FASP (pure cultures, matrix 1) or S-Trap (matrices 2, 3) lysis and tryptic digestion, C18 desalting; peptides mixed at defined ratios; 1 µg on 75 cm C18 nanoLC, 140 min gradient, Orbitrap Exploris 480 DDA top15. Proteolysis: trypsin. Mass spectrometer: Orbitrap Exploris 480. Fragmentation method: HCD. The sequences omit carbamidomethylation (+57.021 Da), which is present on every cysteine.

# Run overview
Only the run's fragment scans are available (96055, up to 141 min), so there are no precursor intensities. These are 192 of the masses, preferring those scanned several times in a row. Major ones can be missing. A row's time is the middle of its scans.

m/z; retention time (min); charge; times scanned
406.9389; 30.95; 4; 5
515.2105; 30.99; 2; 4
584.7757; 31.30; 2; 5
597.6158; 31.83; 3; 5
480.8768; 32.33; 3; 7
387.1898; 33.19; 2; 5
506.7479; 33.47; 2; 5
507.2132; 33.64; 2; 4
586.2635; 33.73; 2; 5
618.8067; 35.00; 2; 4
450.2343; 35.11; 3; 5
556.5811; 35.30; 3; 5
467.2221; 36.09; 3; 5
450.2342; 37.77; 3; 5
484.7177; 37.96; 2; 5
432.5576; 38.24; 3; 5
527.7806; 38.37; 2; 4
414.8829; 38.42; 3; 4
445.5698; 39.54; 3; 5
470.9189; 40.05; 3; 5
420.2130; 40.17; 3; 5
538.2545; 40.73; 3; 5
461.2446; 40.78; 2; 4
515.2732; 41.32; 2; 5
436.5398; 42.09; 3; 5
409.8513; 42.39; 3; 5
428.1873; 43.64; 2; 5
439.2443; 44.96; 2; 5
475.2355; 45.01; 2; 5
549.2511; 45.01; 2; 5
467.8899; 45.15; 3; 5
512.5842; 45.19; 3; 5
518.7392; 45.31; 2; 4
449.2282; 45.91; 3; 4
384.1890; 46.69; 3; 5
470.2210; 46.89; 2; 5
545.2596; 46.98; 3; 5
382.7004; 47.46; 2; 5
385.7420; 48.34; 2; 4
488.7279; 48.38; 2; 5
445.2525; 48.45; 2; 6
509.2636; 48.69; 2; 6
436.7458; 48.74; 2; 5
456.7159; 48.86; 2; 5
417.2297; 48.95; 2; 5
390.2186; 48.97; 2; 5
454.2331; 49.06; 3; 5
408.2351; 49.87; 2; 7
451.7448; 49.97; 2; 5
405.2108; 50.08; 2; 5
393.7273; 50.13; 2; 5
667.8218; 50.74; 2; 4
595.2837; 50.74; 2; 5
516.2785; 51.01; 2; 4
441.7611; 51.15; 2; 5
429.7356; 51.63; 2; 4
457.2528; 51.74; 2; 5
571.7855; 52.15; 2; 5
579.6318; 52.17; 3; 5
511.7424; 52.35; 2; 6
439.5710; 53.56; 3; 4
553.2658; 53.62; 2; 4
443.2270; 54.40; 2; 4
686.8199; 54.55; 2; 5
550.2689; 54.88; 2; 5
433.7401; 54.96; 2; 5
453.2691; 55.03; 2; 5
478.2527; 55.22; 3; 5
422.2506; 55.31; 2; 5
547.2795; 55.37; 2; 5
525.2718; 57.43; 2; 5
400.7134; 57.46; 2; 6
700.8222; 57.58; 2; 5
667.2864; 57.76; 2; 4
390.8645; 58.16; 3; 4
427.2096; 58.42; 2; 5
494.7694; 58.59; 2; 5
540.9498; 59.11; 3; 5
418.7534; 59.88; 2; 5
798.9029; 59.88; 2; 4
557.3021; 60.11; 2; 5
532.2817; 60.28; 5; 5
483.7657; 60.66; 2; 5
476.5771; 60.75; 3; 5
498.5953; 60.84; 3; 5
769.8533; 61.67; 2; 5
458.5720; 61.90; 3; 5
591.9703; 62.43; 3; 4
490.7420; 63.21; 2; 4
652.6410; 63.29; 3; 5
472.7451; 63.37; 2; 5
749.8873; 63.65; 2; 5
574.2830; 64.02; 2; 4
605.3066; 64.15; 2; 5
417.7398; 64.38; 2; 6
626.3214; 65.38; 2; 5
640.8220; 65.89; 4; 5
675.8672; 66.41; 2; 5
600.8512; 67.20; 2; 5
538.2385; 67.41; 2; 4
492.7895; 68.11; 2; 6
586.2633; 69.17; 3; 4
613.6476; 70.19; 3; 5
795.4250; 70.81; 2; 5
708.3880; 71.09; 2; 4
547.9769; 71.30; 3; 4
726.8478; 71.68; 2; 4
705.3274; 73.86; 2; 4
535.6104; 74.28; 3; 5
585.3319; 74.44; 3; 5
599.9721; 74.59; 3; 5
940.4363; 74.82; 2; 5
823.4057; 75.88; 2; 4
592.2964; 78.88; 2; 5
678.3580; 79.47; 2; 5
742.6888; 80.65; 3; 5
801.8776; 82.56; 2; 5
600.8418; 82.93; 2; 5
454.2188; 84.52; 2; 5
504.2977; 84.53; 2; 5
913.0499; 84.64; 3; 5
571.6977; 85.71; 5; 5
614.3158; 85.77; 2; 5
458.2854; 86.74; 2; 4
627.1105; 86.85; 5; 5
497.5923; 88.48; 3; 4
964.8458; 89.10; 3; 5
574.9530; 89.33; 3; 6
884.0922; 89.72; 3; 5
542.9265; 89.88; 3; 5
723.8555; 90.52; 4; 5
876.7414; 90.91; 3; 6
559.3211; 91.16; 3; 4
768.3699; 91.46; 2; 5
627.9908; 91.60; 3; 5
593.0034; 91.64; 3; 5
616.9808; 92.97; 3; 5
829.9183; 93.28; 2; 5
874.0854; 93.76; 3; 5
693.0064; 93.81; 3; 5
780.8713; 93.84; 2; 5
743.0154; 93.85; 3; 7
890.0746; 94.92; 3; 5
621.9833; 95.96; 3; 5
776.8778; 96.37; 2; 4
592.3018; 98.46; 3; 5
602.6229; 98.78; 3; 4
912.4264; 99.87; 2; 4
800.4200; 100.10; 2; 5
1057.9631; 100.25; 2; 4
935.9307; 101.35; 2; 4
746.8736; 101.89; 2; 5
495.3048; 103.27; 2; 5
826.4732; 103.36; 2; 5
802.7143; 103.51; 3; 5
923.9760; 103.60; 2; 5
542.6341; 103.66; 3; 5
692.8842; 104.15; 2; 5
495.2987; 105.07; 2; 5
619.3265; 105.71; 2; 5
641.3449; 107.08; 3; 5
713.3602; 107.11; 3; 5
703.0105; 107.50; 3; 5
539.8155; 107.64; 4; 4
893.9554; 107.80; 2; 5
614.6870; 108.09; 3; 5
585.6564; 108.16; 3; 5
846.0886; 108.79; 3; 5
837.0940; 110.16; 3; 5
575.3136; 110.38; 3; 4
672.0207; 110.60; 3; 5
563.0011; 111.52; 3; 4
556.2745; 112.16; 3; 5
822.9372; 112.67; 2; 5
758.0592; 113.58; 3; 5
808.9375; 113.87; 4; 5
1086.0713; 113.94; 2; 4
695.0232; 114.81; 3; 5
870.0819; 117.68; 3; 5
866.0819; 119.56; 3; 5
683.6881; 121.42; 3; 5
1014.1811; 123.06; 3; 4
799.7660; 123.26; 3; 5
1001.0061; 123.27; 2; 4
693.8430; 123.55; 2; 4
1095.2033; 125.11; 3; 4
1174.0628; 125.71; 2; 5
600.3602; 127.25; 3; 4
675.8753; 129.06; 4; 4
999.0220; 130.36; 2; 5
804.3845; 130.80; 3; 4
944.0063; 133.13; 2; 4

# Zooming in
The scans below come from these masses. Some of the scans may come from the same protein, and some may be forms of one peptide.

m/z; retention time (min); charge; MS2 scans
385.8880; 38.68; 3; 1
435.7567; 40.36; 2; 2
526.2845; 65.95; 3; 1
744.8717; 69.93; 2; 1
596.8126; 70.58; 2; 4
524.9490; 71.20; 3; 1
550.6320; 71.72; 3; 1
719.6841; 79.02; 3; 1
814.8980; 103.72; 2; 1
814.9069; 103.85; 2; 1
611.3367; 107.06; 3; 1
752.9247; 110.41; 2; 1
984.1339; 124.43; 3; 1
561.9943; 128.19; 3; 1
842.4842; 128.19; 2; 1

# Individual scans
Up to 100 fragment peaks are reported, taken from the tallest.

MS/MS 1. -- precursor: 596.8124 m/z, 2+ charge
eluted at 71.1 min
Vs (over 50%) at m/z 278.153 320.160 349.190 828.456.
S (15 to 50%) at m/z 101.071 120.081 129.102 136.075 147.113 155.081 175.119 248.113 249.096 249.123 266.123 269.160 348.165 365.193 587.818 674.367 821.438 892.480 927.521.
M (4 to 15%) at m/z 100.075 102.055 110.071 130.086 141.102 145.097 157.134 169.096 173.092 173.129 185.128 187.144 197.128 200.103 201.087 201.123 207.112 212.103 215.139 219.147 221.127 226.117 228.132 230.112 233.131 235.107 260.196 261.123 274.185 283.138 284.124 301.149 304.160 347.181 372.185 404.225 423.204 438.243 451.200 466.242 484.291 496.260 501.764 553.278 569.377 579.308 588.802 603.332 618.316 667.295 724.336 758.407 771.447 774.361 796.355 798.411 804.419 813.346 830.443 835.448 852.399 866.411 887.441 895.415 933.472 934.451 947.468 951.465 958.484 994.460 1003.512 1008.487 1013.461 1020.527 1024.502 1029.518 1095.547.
Peaks accounted for:
  147.113 y1+ +K
  260.196 y2+ +L
  603.332 y5+ +DEV
  674.367 y6+ +A
  821.438 y7+ +F
  892.480 y8+ +A
  1020.527 y9+ +Q
  173.092 b2+ +AT
  301.149 b3+ +Q
  372.185 b4+ +A
  129.102 y1-H2O+
  130.086 y1-NH3+
  804.419 y7-NH3+
  1003.512 y9-NH3+
  501.764 y9-H2O++
  155.081 b2-H2O+
  283.138 b3-H2O+
  284.124 b3-NH3+
  145.097 a2+
  101.071 immonium Q
  102.055 immonium E
  120.081 immonium F
First choice: ATQAFADEVLK
Probability: 0.99

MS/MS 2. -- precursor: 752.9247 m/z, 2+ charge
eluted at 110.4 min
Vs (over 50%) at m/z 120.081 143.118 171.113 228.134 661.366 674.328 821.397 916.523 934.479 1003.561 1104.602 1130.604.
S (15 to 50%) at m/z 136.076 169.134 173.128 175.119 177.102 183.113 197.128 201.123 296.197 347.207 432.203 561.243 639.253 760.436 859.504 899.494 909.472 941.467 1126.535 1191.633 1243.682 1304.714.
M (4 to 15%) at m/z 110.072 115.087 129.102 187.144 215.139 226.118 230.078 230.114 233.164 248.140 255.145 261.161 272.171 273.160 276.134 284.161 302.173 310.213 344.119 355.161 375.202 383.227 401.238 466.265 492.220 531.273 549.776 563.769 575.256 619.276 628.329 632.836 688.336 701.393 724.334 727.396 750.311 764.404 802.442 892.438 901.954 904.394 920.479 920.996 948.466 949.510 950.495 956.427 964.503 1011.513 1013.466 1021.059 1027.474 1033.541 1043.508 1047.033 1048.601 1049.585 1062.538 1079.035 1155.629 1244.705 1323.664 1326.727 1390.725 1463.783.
Peaks accounted for:
  175.119 y1+ +R
  661.366 y5+
  760.436 y6+ +V
  859.504 y7+ +V
  916.523 y8+ +G
  1003.561 y9+ +S
  1104.602 y10+ +T
  1191.633 y11+ +S
  1304.714 y12+ +L
  201.123 b2+ +VT
  401.238 b4+ +LS
  899.494 y8-NH3+
  183.113 b2-H2O+
  296.197 b3-H2O+
  383.227 b4-H2O+
  628.329 b7-H2O+
  727.396 b8-H2O+
  173.128 a2+
  284.161 internal TLS-H2O
  302.173 internal TLS
  120.081 immonium F
First choice: VTLSTSGVVPEIFR
Probability: 0.99
Probably co-isolated: VAGFPQEHM[Oxidation]LPVLFIECPR/3 at m/z 752.71, with b2+ 171.113, b3+ 228.134, y2+ 272.171, b4+ 375.202, y3+ 432.203, y4+ 561.243, y5+ 674.328, y6+ 821.397, y7+ 934.479, b10+ 1126.535, y9+ 1130.604, y10+ 1243.682, y11+ 1390.725

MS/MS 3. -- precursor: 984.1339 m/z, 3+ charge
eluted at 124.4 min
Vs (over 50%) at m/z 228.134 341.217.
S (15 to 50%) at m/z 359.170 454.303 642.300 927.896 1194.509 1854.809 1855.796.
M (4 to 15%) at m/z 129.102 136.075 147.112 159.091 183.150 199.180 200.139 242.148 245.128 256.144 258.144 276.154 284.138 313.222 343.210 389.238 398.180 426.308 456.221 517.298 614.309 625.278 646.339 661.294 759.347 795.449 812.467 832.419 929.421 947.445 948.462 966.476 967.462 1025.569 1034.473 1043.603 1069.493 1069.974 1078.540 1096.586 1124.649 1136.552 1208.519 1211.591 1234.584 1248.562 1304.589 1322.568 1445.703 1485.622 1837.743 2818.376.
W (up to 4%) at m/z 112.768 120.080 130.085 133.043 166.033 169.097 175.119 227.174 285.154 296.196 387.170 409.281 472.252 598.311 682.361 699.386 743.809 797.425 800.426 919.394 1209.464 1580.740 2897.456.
Peaks accounted for:
  147.112 y1+ +K
  276.154 y2+ +E
  389.238 y3+ +I
  517.298 y4+ +Q
  646.339 y5+ +E
  832.419 y6+ +W
  947.445 y7+ +D
  1034.473 y8+ +S
  1194.509 y9+ +C
  1322.568 y10+ +Q
  1485.622 y11+ +Y
  1854.809 y15+
  927.896 y15++
  1248.562 y20++
  228.134 b2+ +IN
  341.217 b3+ +L
  454.303 b4+ +I
  812.467 b7+ +PFN
  129.102 y1-H2O+
  130.085 y1-NH3+
  258.144 y2-H2O+
  929.421 y7-H2O+
  1837.743 y15-NH3+
  919.394 y15-NH3++
  795.449 b7-NH3+
  200.139 a2+
  313.222 a3+
  426.308 a4+
  199.180 internal LI-CO
  227.174 internal LI
  242.148 internal QI
  245.128 internal PF
  256.144 internal PW-CO
  284.138 internal PW
  359.170 internal PFN
  398.180 internal NPW
  456.221 internal PFNP
  472.252 internal IPFN
  642.300 internal PFNPW
  661.294 internal PGTNYQ
  120.080 immonium F
  133.043 immonium C(cam)
  136.075 immonium Y
  159.091 immonium W
First choice: INLIPFNPWPGTNYQCSDWEQIEK picked at isotope +1
Probability: 0.98

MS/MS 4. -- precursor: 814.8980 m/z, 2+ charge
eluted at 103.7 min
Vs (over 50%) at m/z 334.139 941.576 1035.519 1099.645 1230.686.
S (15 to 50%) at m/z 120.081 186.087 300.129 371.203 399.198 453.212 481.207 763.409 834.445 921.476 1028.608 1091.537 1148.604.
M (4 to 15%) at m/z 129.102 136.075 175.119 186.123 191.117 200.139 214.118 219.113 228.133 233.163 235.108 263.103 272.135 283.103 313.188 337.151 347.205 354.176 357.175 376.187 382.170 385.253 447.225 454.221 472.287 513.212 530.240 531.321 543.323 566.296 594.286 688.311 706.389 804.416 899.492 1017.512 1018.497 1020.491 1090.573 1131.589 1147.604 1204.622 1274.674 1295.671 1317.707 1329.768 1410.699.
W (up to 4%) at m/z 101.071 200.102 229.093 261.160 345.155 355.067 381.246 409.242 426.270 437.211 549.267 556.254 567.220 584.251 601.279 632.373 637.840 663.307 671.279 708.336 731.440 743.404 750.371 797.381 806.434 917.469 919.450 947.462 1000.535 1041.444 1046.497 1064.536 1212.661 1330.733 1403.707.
Peaks accounted for:
  175.119 y1+ +R
  385.253 y3+ +PI
  472.287 y4+ +S
  543.323 y5+ +A
  706.389 y6+ +Y
  763.409 y7+ +G
  834.445 y8+ +A
  921.476 y9+ +S
  1035.519 y10+ +N
  1148.604 y11+ +I
  1295.671 y12+ +F
  1410.699 y13+ +D
  219.113 b2+ +FA
  334.139 b3+ +D
  481.207 b4+ +F
  594.286 b5+ +I
  708.336 b6+ +N
  1017.512 y10-H2O+
  1018.497 y10-NH3+
  566.296 y11-NH3++
  191.117 a2+
  453.212 a4+
  200.139 internal IN-CO
  228.133 internal IN
  233.163 internal FI-CO
  235.108 internal YA
  261.160 internal FI
  263.103 internal DF
  376.187 internal DFI
  447.225 internal ADFI
  120.081 immonium F
  136.075 immonium Y
First choice: FADFINSAGYASPIR
Probability: 0.90

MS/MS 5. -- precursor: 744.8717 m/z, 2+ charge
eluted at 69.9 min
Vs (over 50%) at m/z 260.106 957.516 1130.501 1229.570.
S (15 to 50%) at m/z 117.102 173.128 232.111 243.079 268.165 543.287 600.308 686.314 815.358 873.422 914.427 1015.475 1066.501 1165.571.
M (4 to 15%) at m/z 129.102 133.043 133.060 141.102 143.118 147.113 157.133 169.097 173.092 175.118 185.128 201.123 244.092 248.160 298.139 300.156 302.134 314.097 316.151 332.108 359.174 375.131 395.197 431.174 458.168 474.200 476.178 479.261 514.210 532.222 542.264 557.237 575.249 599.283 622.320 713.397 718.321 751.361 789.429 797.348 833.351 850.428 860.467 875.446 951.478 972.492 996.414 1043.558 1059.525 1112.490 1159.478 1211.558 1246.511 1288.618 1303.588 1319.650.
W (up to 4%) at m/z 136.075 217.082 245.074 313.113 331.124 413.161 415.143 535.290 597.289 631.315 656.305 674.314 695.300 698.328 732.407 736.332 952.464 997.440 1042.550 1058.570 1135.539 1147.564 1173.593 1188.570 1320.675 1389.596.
Peaks accounted for:
  147.113 y1+ +K
  732.407 y8+
  789.429 y9+ +G
  860.467 y10+ +A
  957.516 y11+ +P
  479.261 y11++
  1058.570 y12+ +T
  1173.593 y13+ +D
  1288.618 y14+ +D
  201.123 b2+ +TV
  316.151 b3+ +D
  431.174 b4+ +D
  532.222 b5+ +T
  129.102 y1-H2O+
  298.139 b3-H2O+
  413.161 b4-H2O+
  514.210 b5-H2O+
  173.128 a2+
  314.097 internal DDT-H2O
  332.108 internal DDT
First choice: TVDDTPAGGGAGMVLK
Probability: 0.99
Probably co-isolated: VCVDTVESGFM[Oxidation]TK/2 at m/z 744.84, with y2+ 248.160, b2+ 260.106, b3+ 359.174, y3+ 395.197, b4+ 474.200, y4+ 542.264, b5+ 575.249, y5+ 599.283, b6+ 674.314, y6+ 686.314, y7+ 815.358, y8+ 914.427, y9+ 1015.475, y10+ 1130.501, y11+ 1229.570, y12+ 1389.596

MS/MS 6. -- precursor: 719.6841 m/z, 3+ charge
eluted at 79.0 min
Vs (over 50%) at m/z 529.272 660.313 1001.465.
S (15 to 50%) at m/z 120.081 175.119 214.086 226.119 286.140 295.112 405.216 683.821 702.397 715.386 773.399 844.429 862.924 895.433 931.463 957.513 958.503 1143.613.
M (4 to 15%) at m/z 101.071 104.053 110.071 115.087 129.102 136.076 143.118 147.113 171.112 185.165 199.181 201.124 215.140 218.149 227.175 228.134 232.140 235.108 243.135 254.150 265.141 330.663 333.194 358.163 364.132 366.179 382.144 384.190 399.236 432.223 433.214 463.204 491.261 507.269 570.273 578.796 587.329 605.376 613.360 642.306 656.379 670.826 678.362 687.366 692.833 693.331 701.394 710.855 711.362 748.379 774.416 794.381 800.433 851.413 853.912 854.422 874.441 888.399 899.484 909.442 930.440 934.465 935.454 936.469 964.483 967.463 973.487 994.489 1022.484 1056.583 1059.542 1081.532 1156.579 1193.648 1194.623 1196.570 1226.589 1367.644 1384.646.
Peaks accounted for:
  175.119 y1+ +R
  232.140 y2+ +G
  432.223 y4+ +AE
  529.272 y5+ +P
  265.141 y5++
  660.313 y6+ +M
  330.663 y6++
  773.399 y7+ +I
  874.441 y8+ +T
  931.463 y9+ +G
  1059.542 y10+ +Q
  1156.579 y11+ +P
  578.796 y11++
  862.924 y16++
  936.469 y17++ +F
  1022.484 y19++ +GD
  171.112 b2+ +LG
  286.140 b3+ +D
  433.214 b4+ +F
  930.440 b8+
  1001.465 b9+ +A
  1226.589 b11+ +PQ
  642.306 b12++ +G
  1384.646 b13+ +T
  692.833 b13++
  570.273 y11-NH3++
  748.379 y14-NH3++
  853.912 y16-H2O++
  1367.644 b13-NH3+
  683.821 b13-H2O++
  854.422 b16-H2O++
  143.118 a2+
  405.216 a4+
  215.140 internal TI
  226.119 internal PQ
  384.190 internal PQGT
  101.071 immonium Q
  104.053 immonium M
  120.081 immonium F
  693.331 b13++ 13C
First choice: LGDFPDREAPQGTIMPAEGR
Probability: 0.99

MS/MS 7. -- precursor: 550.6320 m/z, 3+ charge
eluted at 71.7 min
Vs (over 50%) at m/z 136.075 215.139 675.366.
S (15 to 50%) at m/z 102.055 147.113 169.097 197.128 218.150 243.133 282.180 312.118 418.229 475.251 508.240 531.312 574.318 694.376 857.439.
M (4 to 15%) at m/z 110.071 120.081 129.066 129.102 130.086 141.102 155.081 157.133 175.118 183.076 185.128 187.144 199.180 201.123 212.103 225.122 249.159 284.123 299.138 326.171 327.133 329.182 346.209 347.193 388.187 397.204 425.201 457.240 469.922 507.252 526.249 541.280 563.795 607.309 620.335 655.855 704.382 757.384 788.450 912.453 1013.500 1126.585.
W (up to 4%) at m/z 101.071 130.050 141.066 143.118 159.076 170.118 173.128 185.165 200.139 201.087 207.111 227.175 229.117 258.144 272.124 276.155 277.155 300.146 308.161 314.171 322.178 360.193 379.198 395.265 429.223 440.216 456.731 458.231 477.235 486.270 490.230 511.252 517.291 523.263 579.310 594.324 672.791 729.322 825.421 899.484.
Peaks accounted for:
  147.113 y1+ +K
  276.155 y2+ +E
  825.421 y8+
  912.453 y9+ +S
  456.731 y9++
  1013.500 y10+ +T
  507.252 y10++
  1126.585 y11+ +L
  563.795 y11++
  620.335 y12++ +I
  655.855 y13++ +A
  704.382 y14++ +P
  469.922 y14+++
  243.133 b2+ +EI
  129.102 y1-H2O+
  130.086 y1-NH3+
  258.144 y2-H2O+
  225.122 b2-H2O+
  322.178 b3-H2O+
  102.055 a1+
  215.139 a2+
  282.180 internal IPA
  314.171 internal AIE
  395.265 internal IPAI
  110.071 immonium H
First choice: EIPAILTSGNHGAIEK
Probability: 0.95

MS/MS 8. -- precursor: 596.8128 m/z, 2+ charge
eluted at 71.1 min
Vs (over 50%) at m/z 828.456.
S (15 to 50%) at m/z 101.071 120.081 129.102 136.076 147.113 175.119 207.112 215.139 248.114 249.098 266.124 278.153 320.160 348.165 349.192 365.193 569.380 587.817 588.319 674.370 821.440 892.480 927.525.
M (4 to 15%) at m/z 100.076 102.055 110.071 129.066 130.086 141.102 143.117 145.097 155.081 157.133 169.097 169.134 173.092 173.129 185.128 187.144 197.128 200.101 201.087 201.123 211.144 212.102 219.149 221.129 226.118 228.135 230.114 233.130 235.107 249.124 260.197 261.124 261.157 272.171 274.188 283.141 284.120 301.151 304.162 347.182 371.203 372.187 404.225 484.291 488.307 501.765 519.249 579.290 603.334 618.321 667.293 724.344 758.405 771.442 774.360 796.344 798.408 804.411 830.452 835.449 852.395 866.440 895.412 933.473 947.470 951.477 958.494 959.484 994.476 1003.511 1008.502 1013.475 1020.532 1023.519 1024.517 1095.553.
Same precursor as scan 1 and at about the same time. Recurring here: scan 1's b4+, y1+, y2+, y5+, y6+, y7+, y8+ and y9+.
Peaks accounted for:
  147.113 y1+ +K
  260.197 y2+ +L
  488.307 y4+ +EV
  603.334 y5+ +D
  674.370 y6+ +A
  821.440 y7+ +F
  892.480 y8+ +A
  1020.532 y9+ +Q
  173.092 b2+ +AT
  301.151 b3+ +Q
  372.187 b4+ +A
  129.102 y1-H2O+
  130.086 y1-NH3+
  804.411 y7-NH3+
  1003.511 y9-NH3+
  501.765 y9-H2O++
  155.081 b2-H2O+
  283.141 b3-H2O+
  145.097 a2+
  101.071 immonium Q
  102.055 immonium E
  120.081 immonium F
First choice: ATQAFADEVLK
Probability: 0.99

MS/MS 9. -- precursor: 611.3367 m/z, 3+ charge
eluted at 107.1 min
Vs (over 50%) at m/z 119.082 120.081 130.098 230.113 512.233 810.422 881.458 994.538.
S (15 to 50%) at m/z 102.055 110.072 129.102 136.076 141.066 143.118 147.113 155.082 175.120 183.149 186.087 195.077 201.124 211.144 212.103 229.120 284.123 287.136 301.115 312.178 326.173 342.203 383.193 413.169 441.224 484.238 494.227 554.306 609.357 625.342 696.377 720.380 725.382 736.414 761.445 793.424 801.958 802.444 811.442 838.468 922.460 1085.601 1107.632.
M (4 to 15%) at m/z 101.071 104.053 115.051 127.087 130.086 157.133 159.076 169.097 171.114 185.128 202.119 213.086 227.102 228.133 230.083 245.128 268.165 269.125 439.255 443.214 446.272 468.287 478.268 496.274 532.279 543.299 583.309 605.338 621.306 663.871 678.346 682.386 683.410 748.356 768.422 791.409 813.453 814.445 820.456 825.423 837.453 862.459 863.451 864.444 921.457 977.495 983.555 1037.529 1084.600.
Peaks accounted for:
  175.120 y1+ +R
  312.178 y2+ +H
  441.224 y3+ +E
  554.306 y4+ +I
  625.342 y5+ +A
  696.377 y6+ +A
  810.422 y7+ +N
  881.458 y8+ +A
  994.538 y9+ +I
  1107.632 y10+ +L
  801.958 y15++
  230.113 b2+ +TQ
  287.136 b3+ +G
  725.382 b7+
  838.468 b8+ +L
  863.451 y8-H2O+
  864.444 y8-NH3+
  212.103 b2-H2O+
  213.086 b2-NH3+
  269.125 b3-H2O+
  820.456 b8-H2O+
  202.119 a2+
  605.338 parent-H2O+++
  268.165 internal GPI
  326.173 internal PID
  342.203 internal IDI
  383.193 internal GPID
  439.255 internal PIDI
  101.071 immonium Q
  102.055 immonium E
  110.072 immonium H
First choice: TQGPIDILIANAAIEHR
Probability: 0.99

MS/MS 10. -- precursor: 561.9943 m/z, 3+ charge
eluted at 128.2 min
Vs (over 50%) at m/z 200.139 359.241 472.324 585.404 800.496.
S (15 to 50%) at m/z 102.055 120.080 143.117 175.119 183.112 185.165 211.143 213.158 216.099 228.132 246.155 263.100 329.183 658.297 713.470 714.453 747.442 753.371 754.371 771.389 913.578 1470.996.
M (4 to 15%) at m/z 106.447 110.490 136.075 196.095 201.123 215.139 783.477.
Peaks accounted for:
  175.119 y1+ +R
  246.155 y2+ +A
  359.241 y3+ +L
  472.324 y4+ +L
  585.404 y5+ +L
  713.470 y6+ +Q
  800.496 y7+ +S
  913.578 y8+ +L
  228.132 b2+ +NL
  329.183 b3+ +T
  658.297 b6+ +AEE
  771.389 b7+ +I
  783.477 y7-NH3+
  753.371 b7-H2O+
  754.371 b7-NH3+
  200.139 a2+
  183.112 internal LS-H2O
  201.123 internal LS
  215.139 internal LT
  216.099 internal SQ
  102.055 immonium E
First choice: NLTAEEILSQLLLAR
Probability: 0.99

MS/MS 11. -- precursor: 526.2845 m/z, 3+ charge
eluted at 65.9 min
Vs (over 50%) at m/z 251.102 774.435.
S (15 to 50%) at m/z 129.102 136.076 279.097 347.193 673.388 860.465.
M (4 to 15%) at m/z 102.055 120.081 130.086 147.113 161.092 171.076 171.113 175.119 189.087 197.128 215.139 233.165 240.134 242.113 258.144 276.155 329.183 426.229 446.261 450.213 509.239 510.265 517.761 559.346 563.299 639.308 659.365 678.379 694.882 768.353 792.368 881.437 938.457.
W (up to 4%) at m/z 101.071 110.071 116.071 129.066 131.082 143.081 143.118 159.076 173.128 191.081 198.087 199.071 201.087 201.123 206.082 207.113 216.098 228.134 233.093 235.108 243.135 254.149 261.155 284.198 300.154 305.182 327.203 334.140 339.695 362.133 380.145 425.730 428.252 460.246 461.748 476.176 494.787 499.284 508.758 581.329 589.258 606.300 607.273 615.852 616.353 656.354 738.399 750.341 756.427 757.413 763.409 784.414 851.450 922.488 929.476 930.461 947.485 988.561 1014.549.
Peaks accounted for:
  175.119 y1+ +R
  450.213 y4+ +GMS
  563.299 y5+ +I
  763.409 y7+ +SL
  860.465 y8+ +P
  988.561 y9+ +K
  494.787 y9++
  615.852 y11++ +LE
  659.365 y12++ +S
  694.882 y13++ +A
  738.399 y14++ +S
  189.087 b2+ +TS
  1014.549 b10+
  171.076 b2-H2O+
  242.113 b3-H2O+
  161.092 a2+
  102.055 immonium E
  616.353 y11++ 13C
First choice: TSASLEKPSLIGMSR
Probability: 0.99
Probably co-isolated: DYTNLVAEK/2 at m/z 526.77, with y1+ 147.113, y2+ 276.155, b2+ 279.097, y3+ 347.193, b3+ 380.145, y4+ 446.261, y5+ 559.346, b5+ 607.273, y6+ 673.388, y7+ 774.435

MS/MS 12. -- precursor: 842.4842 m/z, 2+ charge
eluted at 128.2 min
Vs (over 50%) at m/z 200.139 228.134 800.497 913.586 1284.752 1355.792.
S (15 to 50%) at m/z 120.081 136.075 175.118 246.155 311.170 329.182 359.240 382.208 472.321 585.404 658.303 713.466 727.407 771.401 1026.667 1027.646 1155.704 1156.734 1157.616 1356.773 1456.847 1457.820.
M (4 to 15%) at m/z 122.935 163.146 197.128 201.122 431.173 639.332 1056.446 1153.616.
Same neutral mass as scan 10, in a different charge state and at about the same time. The peaks in common include that scan's y1+, y2+, y3+, y4+, y5+, y6+, y7+ and y8+.
Peaks accounted for:
  175.118 y1+ +R
  246.155 y2+ +A
  359.240 y3+ +L
  472.321 y4+ +L
  585.404 y5+ +L
  713.466 y6+ +Q
  800.497 y7+ +S
  913.586 y8+ +L
  1026.667 y9+ +I
  1155.704 y10+ +E
  1284.752 y11+ +E
  1355.792 y12+ +A
  1456.847 y13+ +T
  228.134 b2+ +NL
  329.182 b3+ +T
  658.303 b6+ +AEE
  311.170 b3-H2O+
  382.208 b4-H2O+
  200.139 a2+
  201.122 internal LS
First choice: NLTAEEILSQLLLAR
Probability: 0.99

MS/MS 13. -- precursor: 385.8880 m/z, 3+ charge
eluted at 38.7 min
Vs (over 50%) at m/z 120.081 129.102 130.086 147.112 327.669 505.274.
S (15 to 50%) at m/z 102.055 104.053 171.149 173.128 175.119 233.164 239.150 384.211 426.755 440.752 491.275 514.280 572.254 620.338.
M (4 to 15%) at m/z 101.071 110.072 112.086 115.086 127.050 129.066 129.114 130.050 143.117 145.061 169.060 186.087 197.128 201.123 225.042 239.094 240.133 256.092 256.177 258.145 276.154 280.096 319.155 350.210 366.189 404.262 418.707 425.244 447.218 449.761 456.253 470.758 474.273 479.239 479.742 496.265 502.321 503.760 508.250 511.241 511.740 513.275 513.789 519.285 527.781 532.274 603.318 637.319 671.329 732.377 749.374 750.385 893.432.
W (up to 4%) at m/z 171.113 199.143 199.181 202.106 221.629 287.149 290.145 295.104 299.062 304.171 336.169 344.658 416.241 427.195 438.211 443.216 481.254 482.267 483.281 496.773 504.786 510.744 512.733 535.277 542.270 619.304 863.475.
Peaks accounted for:
  147.112 y1+ +K
  276.154 y2+ +E
  502.321 y4+ +LL
  221.629 b3++ +ERR
  327.669 b5++ +PD
  384.211 b6++ +L
  440.752 b7++ +L
  505.274 b8++ +E
  129.102 y1-H2O+
  130.086 y1-NH3+
  258.145 y2-H2O+
  319.155 b5-NH3++
  750.385 b6-NH3+
  863.475 b7-NH3+
  496.265 b8-H2O++
  102.055 a1+
  112.086 immonium R-NH3
  129.114 immonium R
First choice: ERRPDLLEK
Probability: 0.80

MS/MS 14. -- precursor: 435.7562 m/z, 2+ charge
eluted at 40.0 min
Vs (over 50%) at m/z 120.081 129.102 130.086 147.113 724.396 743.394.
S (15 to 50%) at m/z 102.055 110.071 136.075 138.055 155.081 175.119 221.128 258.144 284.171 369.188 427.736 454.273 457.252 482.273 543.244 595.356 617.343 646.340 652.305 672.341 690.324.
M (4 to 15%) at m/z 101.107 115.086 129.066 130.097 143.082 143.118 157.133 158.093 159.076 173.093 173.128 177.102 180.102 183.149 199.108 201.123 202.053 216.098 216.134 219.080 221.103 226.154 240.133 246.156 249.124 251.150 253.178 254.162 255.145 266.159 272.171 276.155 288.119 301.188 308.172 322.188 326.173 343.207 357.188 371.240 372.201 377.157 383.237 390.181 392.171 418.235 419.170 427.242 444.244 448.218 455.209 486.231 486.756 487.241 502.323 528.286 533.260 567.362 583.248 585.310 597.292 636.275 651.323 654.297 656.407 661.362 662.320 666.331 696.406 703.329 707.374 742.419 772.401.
Peaks accounted for:
  147.113 y1+ +K
  276.155 y2+ +E
  502.323 y4+ +LL
  254.162 b2+ +RP
  369.188 b3+ +D
  482.273 b4+ +L
  595.356 b5+ +L
  724.396 b6+ +E
  129.102 y1-H2O+
  130.086 y1-NH3+
  258.144 y2-H2O+
  707.374 b6-NH3+
  567.362 a5+
  696.406 a6+
  427.242 parent-NH3++
  326.173 internal PDL
  101.107 immonium K
  102.055 immonium E
First choice: RPDLLEK
Probability: 0.95
Probably co-isolated: REAEGFYAVHK/3 at m/z 436.22, with y2+ 284.171, b3+ 357.188, b4+ 486.231, y5+ 617.343, b6+ 690.324

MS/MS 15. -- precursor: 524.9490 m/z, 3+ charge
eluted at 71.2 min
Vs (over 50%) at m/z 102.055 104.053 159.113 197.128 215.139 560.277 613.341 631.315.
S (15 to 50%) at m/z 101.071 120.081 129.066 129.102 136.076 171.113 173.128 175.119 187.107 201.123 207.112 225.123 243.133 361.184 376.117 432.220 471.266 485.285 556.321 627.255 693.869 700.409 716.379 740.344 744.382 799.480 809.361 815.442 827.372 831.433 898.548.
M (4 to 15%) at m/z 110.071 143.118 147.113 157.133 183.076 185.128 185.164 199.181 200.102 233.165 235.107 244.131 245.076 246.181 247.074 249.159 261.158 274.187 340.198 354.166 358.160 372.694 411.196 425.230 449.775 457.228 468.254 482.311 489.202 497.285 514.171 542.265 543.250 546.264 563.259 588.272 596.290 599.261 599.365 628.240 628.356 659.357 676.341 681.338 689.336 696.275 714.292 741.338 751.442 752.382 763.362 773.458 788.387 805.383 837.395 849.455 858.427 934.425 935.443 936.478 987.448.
Peaks accounted for:
  175.119 y1+ +R
  471.266 y4+ +PQA
  599.365 y5+ +K
  700.409 y6+ +T
  799.480 y7+ +V
  898.548 y8+ +V
  449.775 y8++
  628.356 y11++ +DEI
  693.869 y12++ +M
  187.107 b2+ +SV
  159.113 a2+
  101.071 immonium Q
  102.055 immonium E
  104.053 immonium M
First choice: SVMDEIVVTKPQAR
Probability: 0.99
Probably co-isolated: GHM[Oxidation]DGLLSIAQAGER/3 at m/z 524.26, with y3+ 361.184, y4+ 432.220, b5+ 514.171, y5+ 560.277, b6+ 627.255, y6+ 631.315, b7+ 740.344, b8+ 827.372, y8+ 831.433

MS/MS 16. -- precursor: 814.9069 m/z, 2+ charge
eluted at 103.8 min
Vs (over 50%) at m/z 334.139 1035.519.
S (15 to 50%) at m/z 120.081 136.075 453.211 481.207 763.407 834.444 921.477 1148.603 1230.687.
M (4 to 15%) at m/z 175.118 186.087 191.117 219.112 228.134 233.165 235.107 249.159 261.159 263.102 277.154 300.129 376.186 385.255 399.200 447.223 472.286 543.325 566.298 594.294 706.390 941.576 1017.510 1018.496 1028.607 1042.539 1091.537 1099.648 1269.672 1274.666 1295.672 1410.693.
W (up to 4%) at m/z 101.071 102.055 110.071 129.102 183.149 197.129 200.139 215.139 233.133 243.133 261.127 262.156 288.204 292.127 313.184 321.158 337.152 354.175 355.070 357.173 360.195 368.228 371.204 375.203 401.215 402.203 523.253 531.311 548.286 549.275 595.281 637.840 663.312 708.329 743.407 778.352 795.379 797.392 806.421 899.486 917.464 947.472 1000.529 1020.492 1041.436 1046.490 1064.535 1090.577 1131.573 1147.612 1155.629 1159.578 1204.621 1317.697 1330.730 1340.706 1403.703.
The same precursor as scan 4 and at about the same time. The peaks in common include scan 4's y6+, y7+, y8+, y9+, y10+, y11+, y12+ and y13+.
Peaks accounted for:
  175.118 y1+ +R
  288.204 y2+ +I
  385.255 y3+ +P
  472.286 y4+ +S
  543.325 y5+ +A
  706.390 y6+ +Y
  763.407 y7+ +G
  834.444 y8+ +A
  921.477 y9+ +S
  1035.519 y10+ +N
  1148.603 y11+ +I
  1295.672 y12+ +F
  1410.693 y13+ +D
  219.112 b2+ +FA
  334.139 b3+ +D
  481.207 b4+ +F
  594.294 b5+ +I
  708.329 b6+ +N
  368.228 y3-NH3+
  1017.510 y10-H2O+
  1018.496 y10-NH3+
  1131.573 y11-NH3+
  191.117 a2+
  453.211 a4+
  566.298 a5+
  200.139 internal IN-CO
  228.134 internal IN
  233.165 internal FI-CO
  235.107 internal YA
  261.159 internal FI
  263.102 internal DF
  292.127 internal AGY
  375.203 internal FIN
  376.186 internal DFI
  447.223 internal ADFI
  120.081 immonium F
  136.075 immonium Y
First choice: FADFINSAGYASPIR
Probability: 0.99

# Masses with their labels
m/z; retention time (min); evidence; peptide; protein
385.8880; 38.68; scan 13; ERRPDLLEK (uncertain); trmD, if the peptide is right
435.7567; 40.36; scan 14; RPDLLEK; trmD
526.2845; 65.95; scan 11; TSASLEKPSLIGMSR; rlmN
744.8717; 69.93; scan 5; TVDDTPAGGGAGMVLK; trmD
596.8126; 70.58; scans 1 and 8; ATQAFADEVLK; Short-chain dehydrogenase/reductase (Q1MCJ2)
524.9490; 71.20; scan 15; SVMDEIVVTKPQAR; rlmN
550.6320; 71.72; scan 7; EIPAILTSGNHGAIEK; trmD
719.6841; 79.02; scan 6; LGDFPDREAPQGTIMPAEGR; rlmN
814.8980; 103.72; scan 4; FADFINSAGYASPIR; rlmN
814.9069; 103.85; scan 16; FADFINSAGYASPIR; rlmN
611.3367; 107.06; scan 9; TQGPIDILIANAAIEHR; Short-chain dehydrogenase/reductase (Q1MCJ2)
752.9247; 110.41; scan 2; VTLSTSGVVPEIFR; rlmN
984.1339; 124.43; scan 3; INLIPFNPWPGTNYQCSDWEQIEK picked at isotope +1; rlmN
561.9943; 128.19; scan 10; NLTAEEILSQLLLAR; rlmN
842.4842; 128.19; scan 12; NLTAEEILSQLLLAR; rlmN

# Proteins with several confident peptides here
- Scans 1, 8 and 9: 2 peptides of Short-chain dehydrogenase/reductase (RL3848, Q1MCJ2, Rhizobium johnstonii). These scans cover residues 59-86 of its 251 residues.
- Scans 2, 3, 4, 6, 10, 11, 12, 15 and 16: 7 peptides of Dual-specificity RNA methyltransferase RlmN (rlmN, Q1MAN2, Rhizobium johnstonii). These scans cover residues 2-30, 157-171, 174-193, 233-246 and 329-367 of its 408 residues.
- Scans 5, 7 and 14: 3 peptides of tRNA (guanine-N(1)-)-methyltransferase (trmD, Q1MAK3, Rhizobium johnstonii). These scans cover residues 51-66, 192-207 and 221-227 of its 244 residues. Scan 13 may belong here too.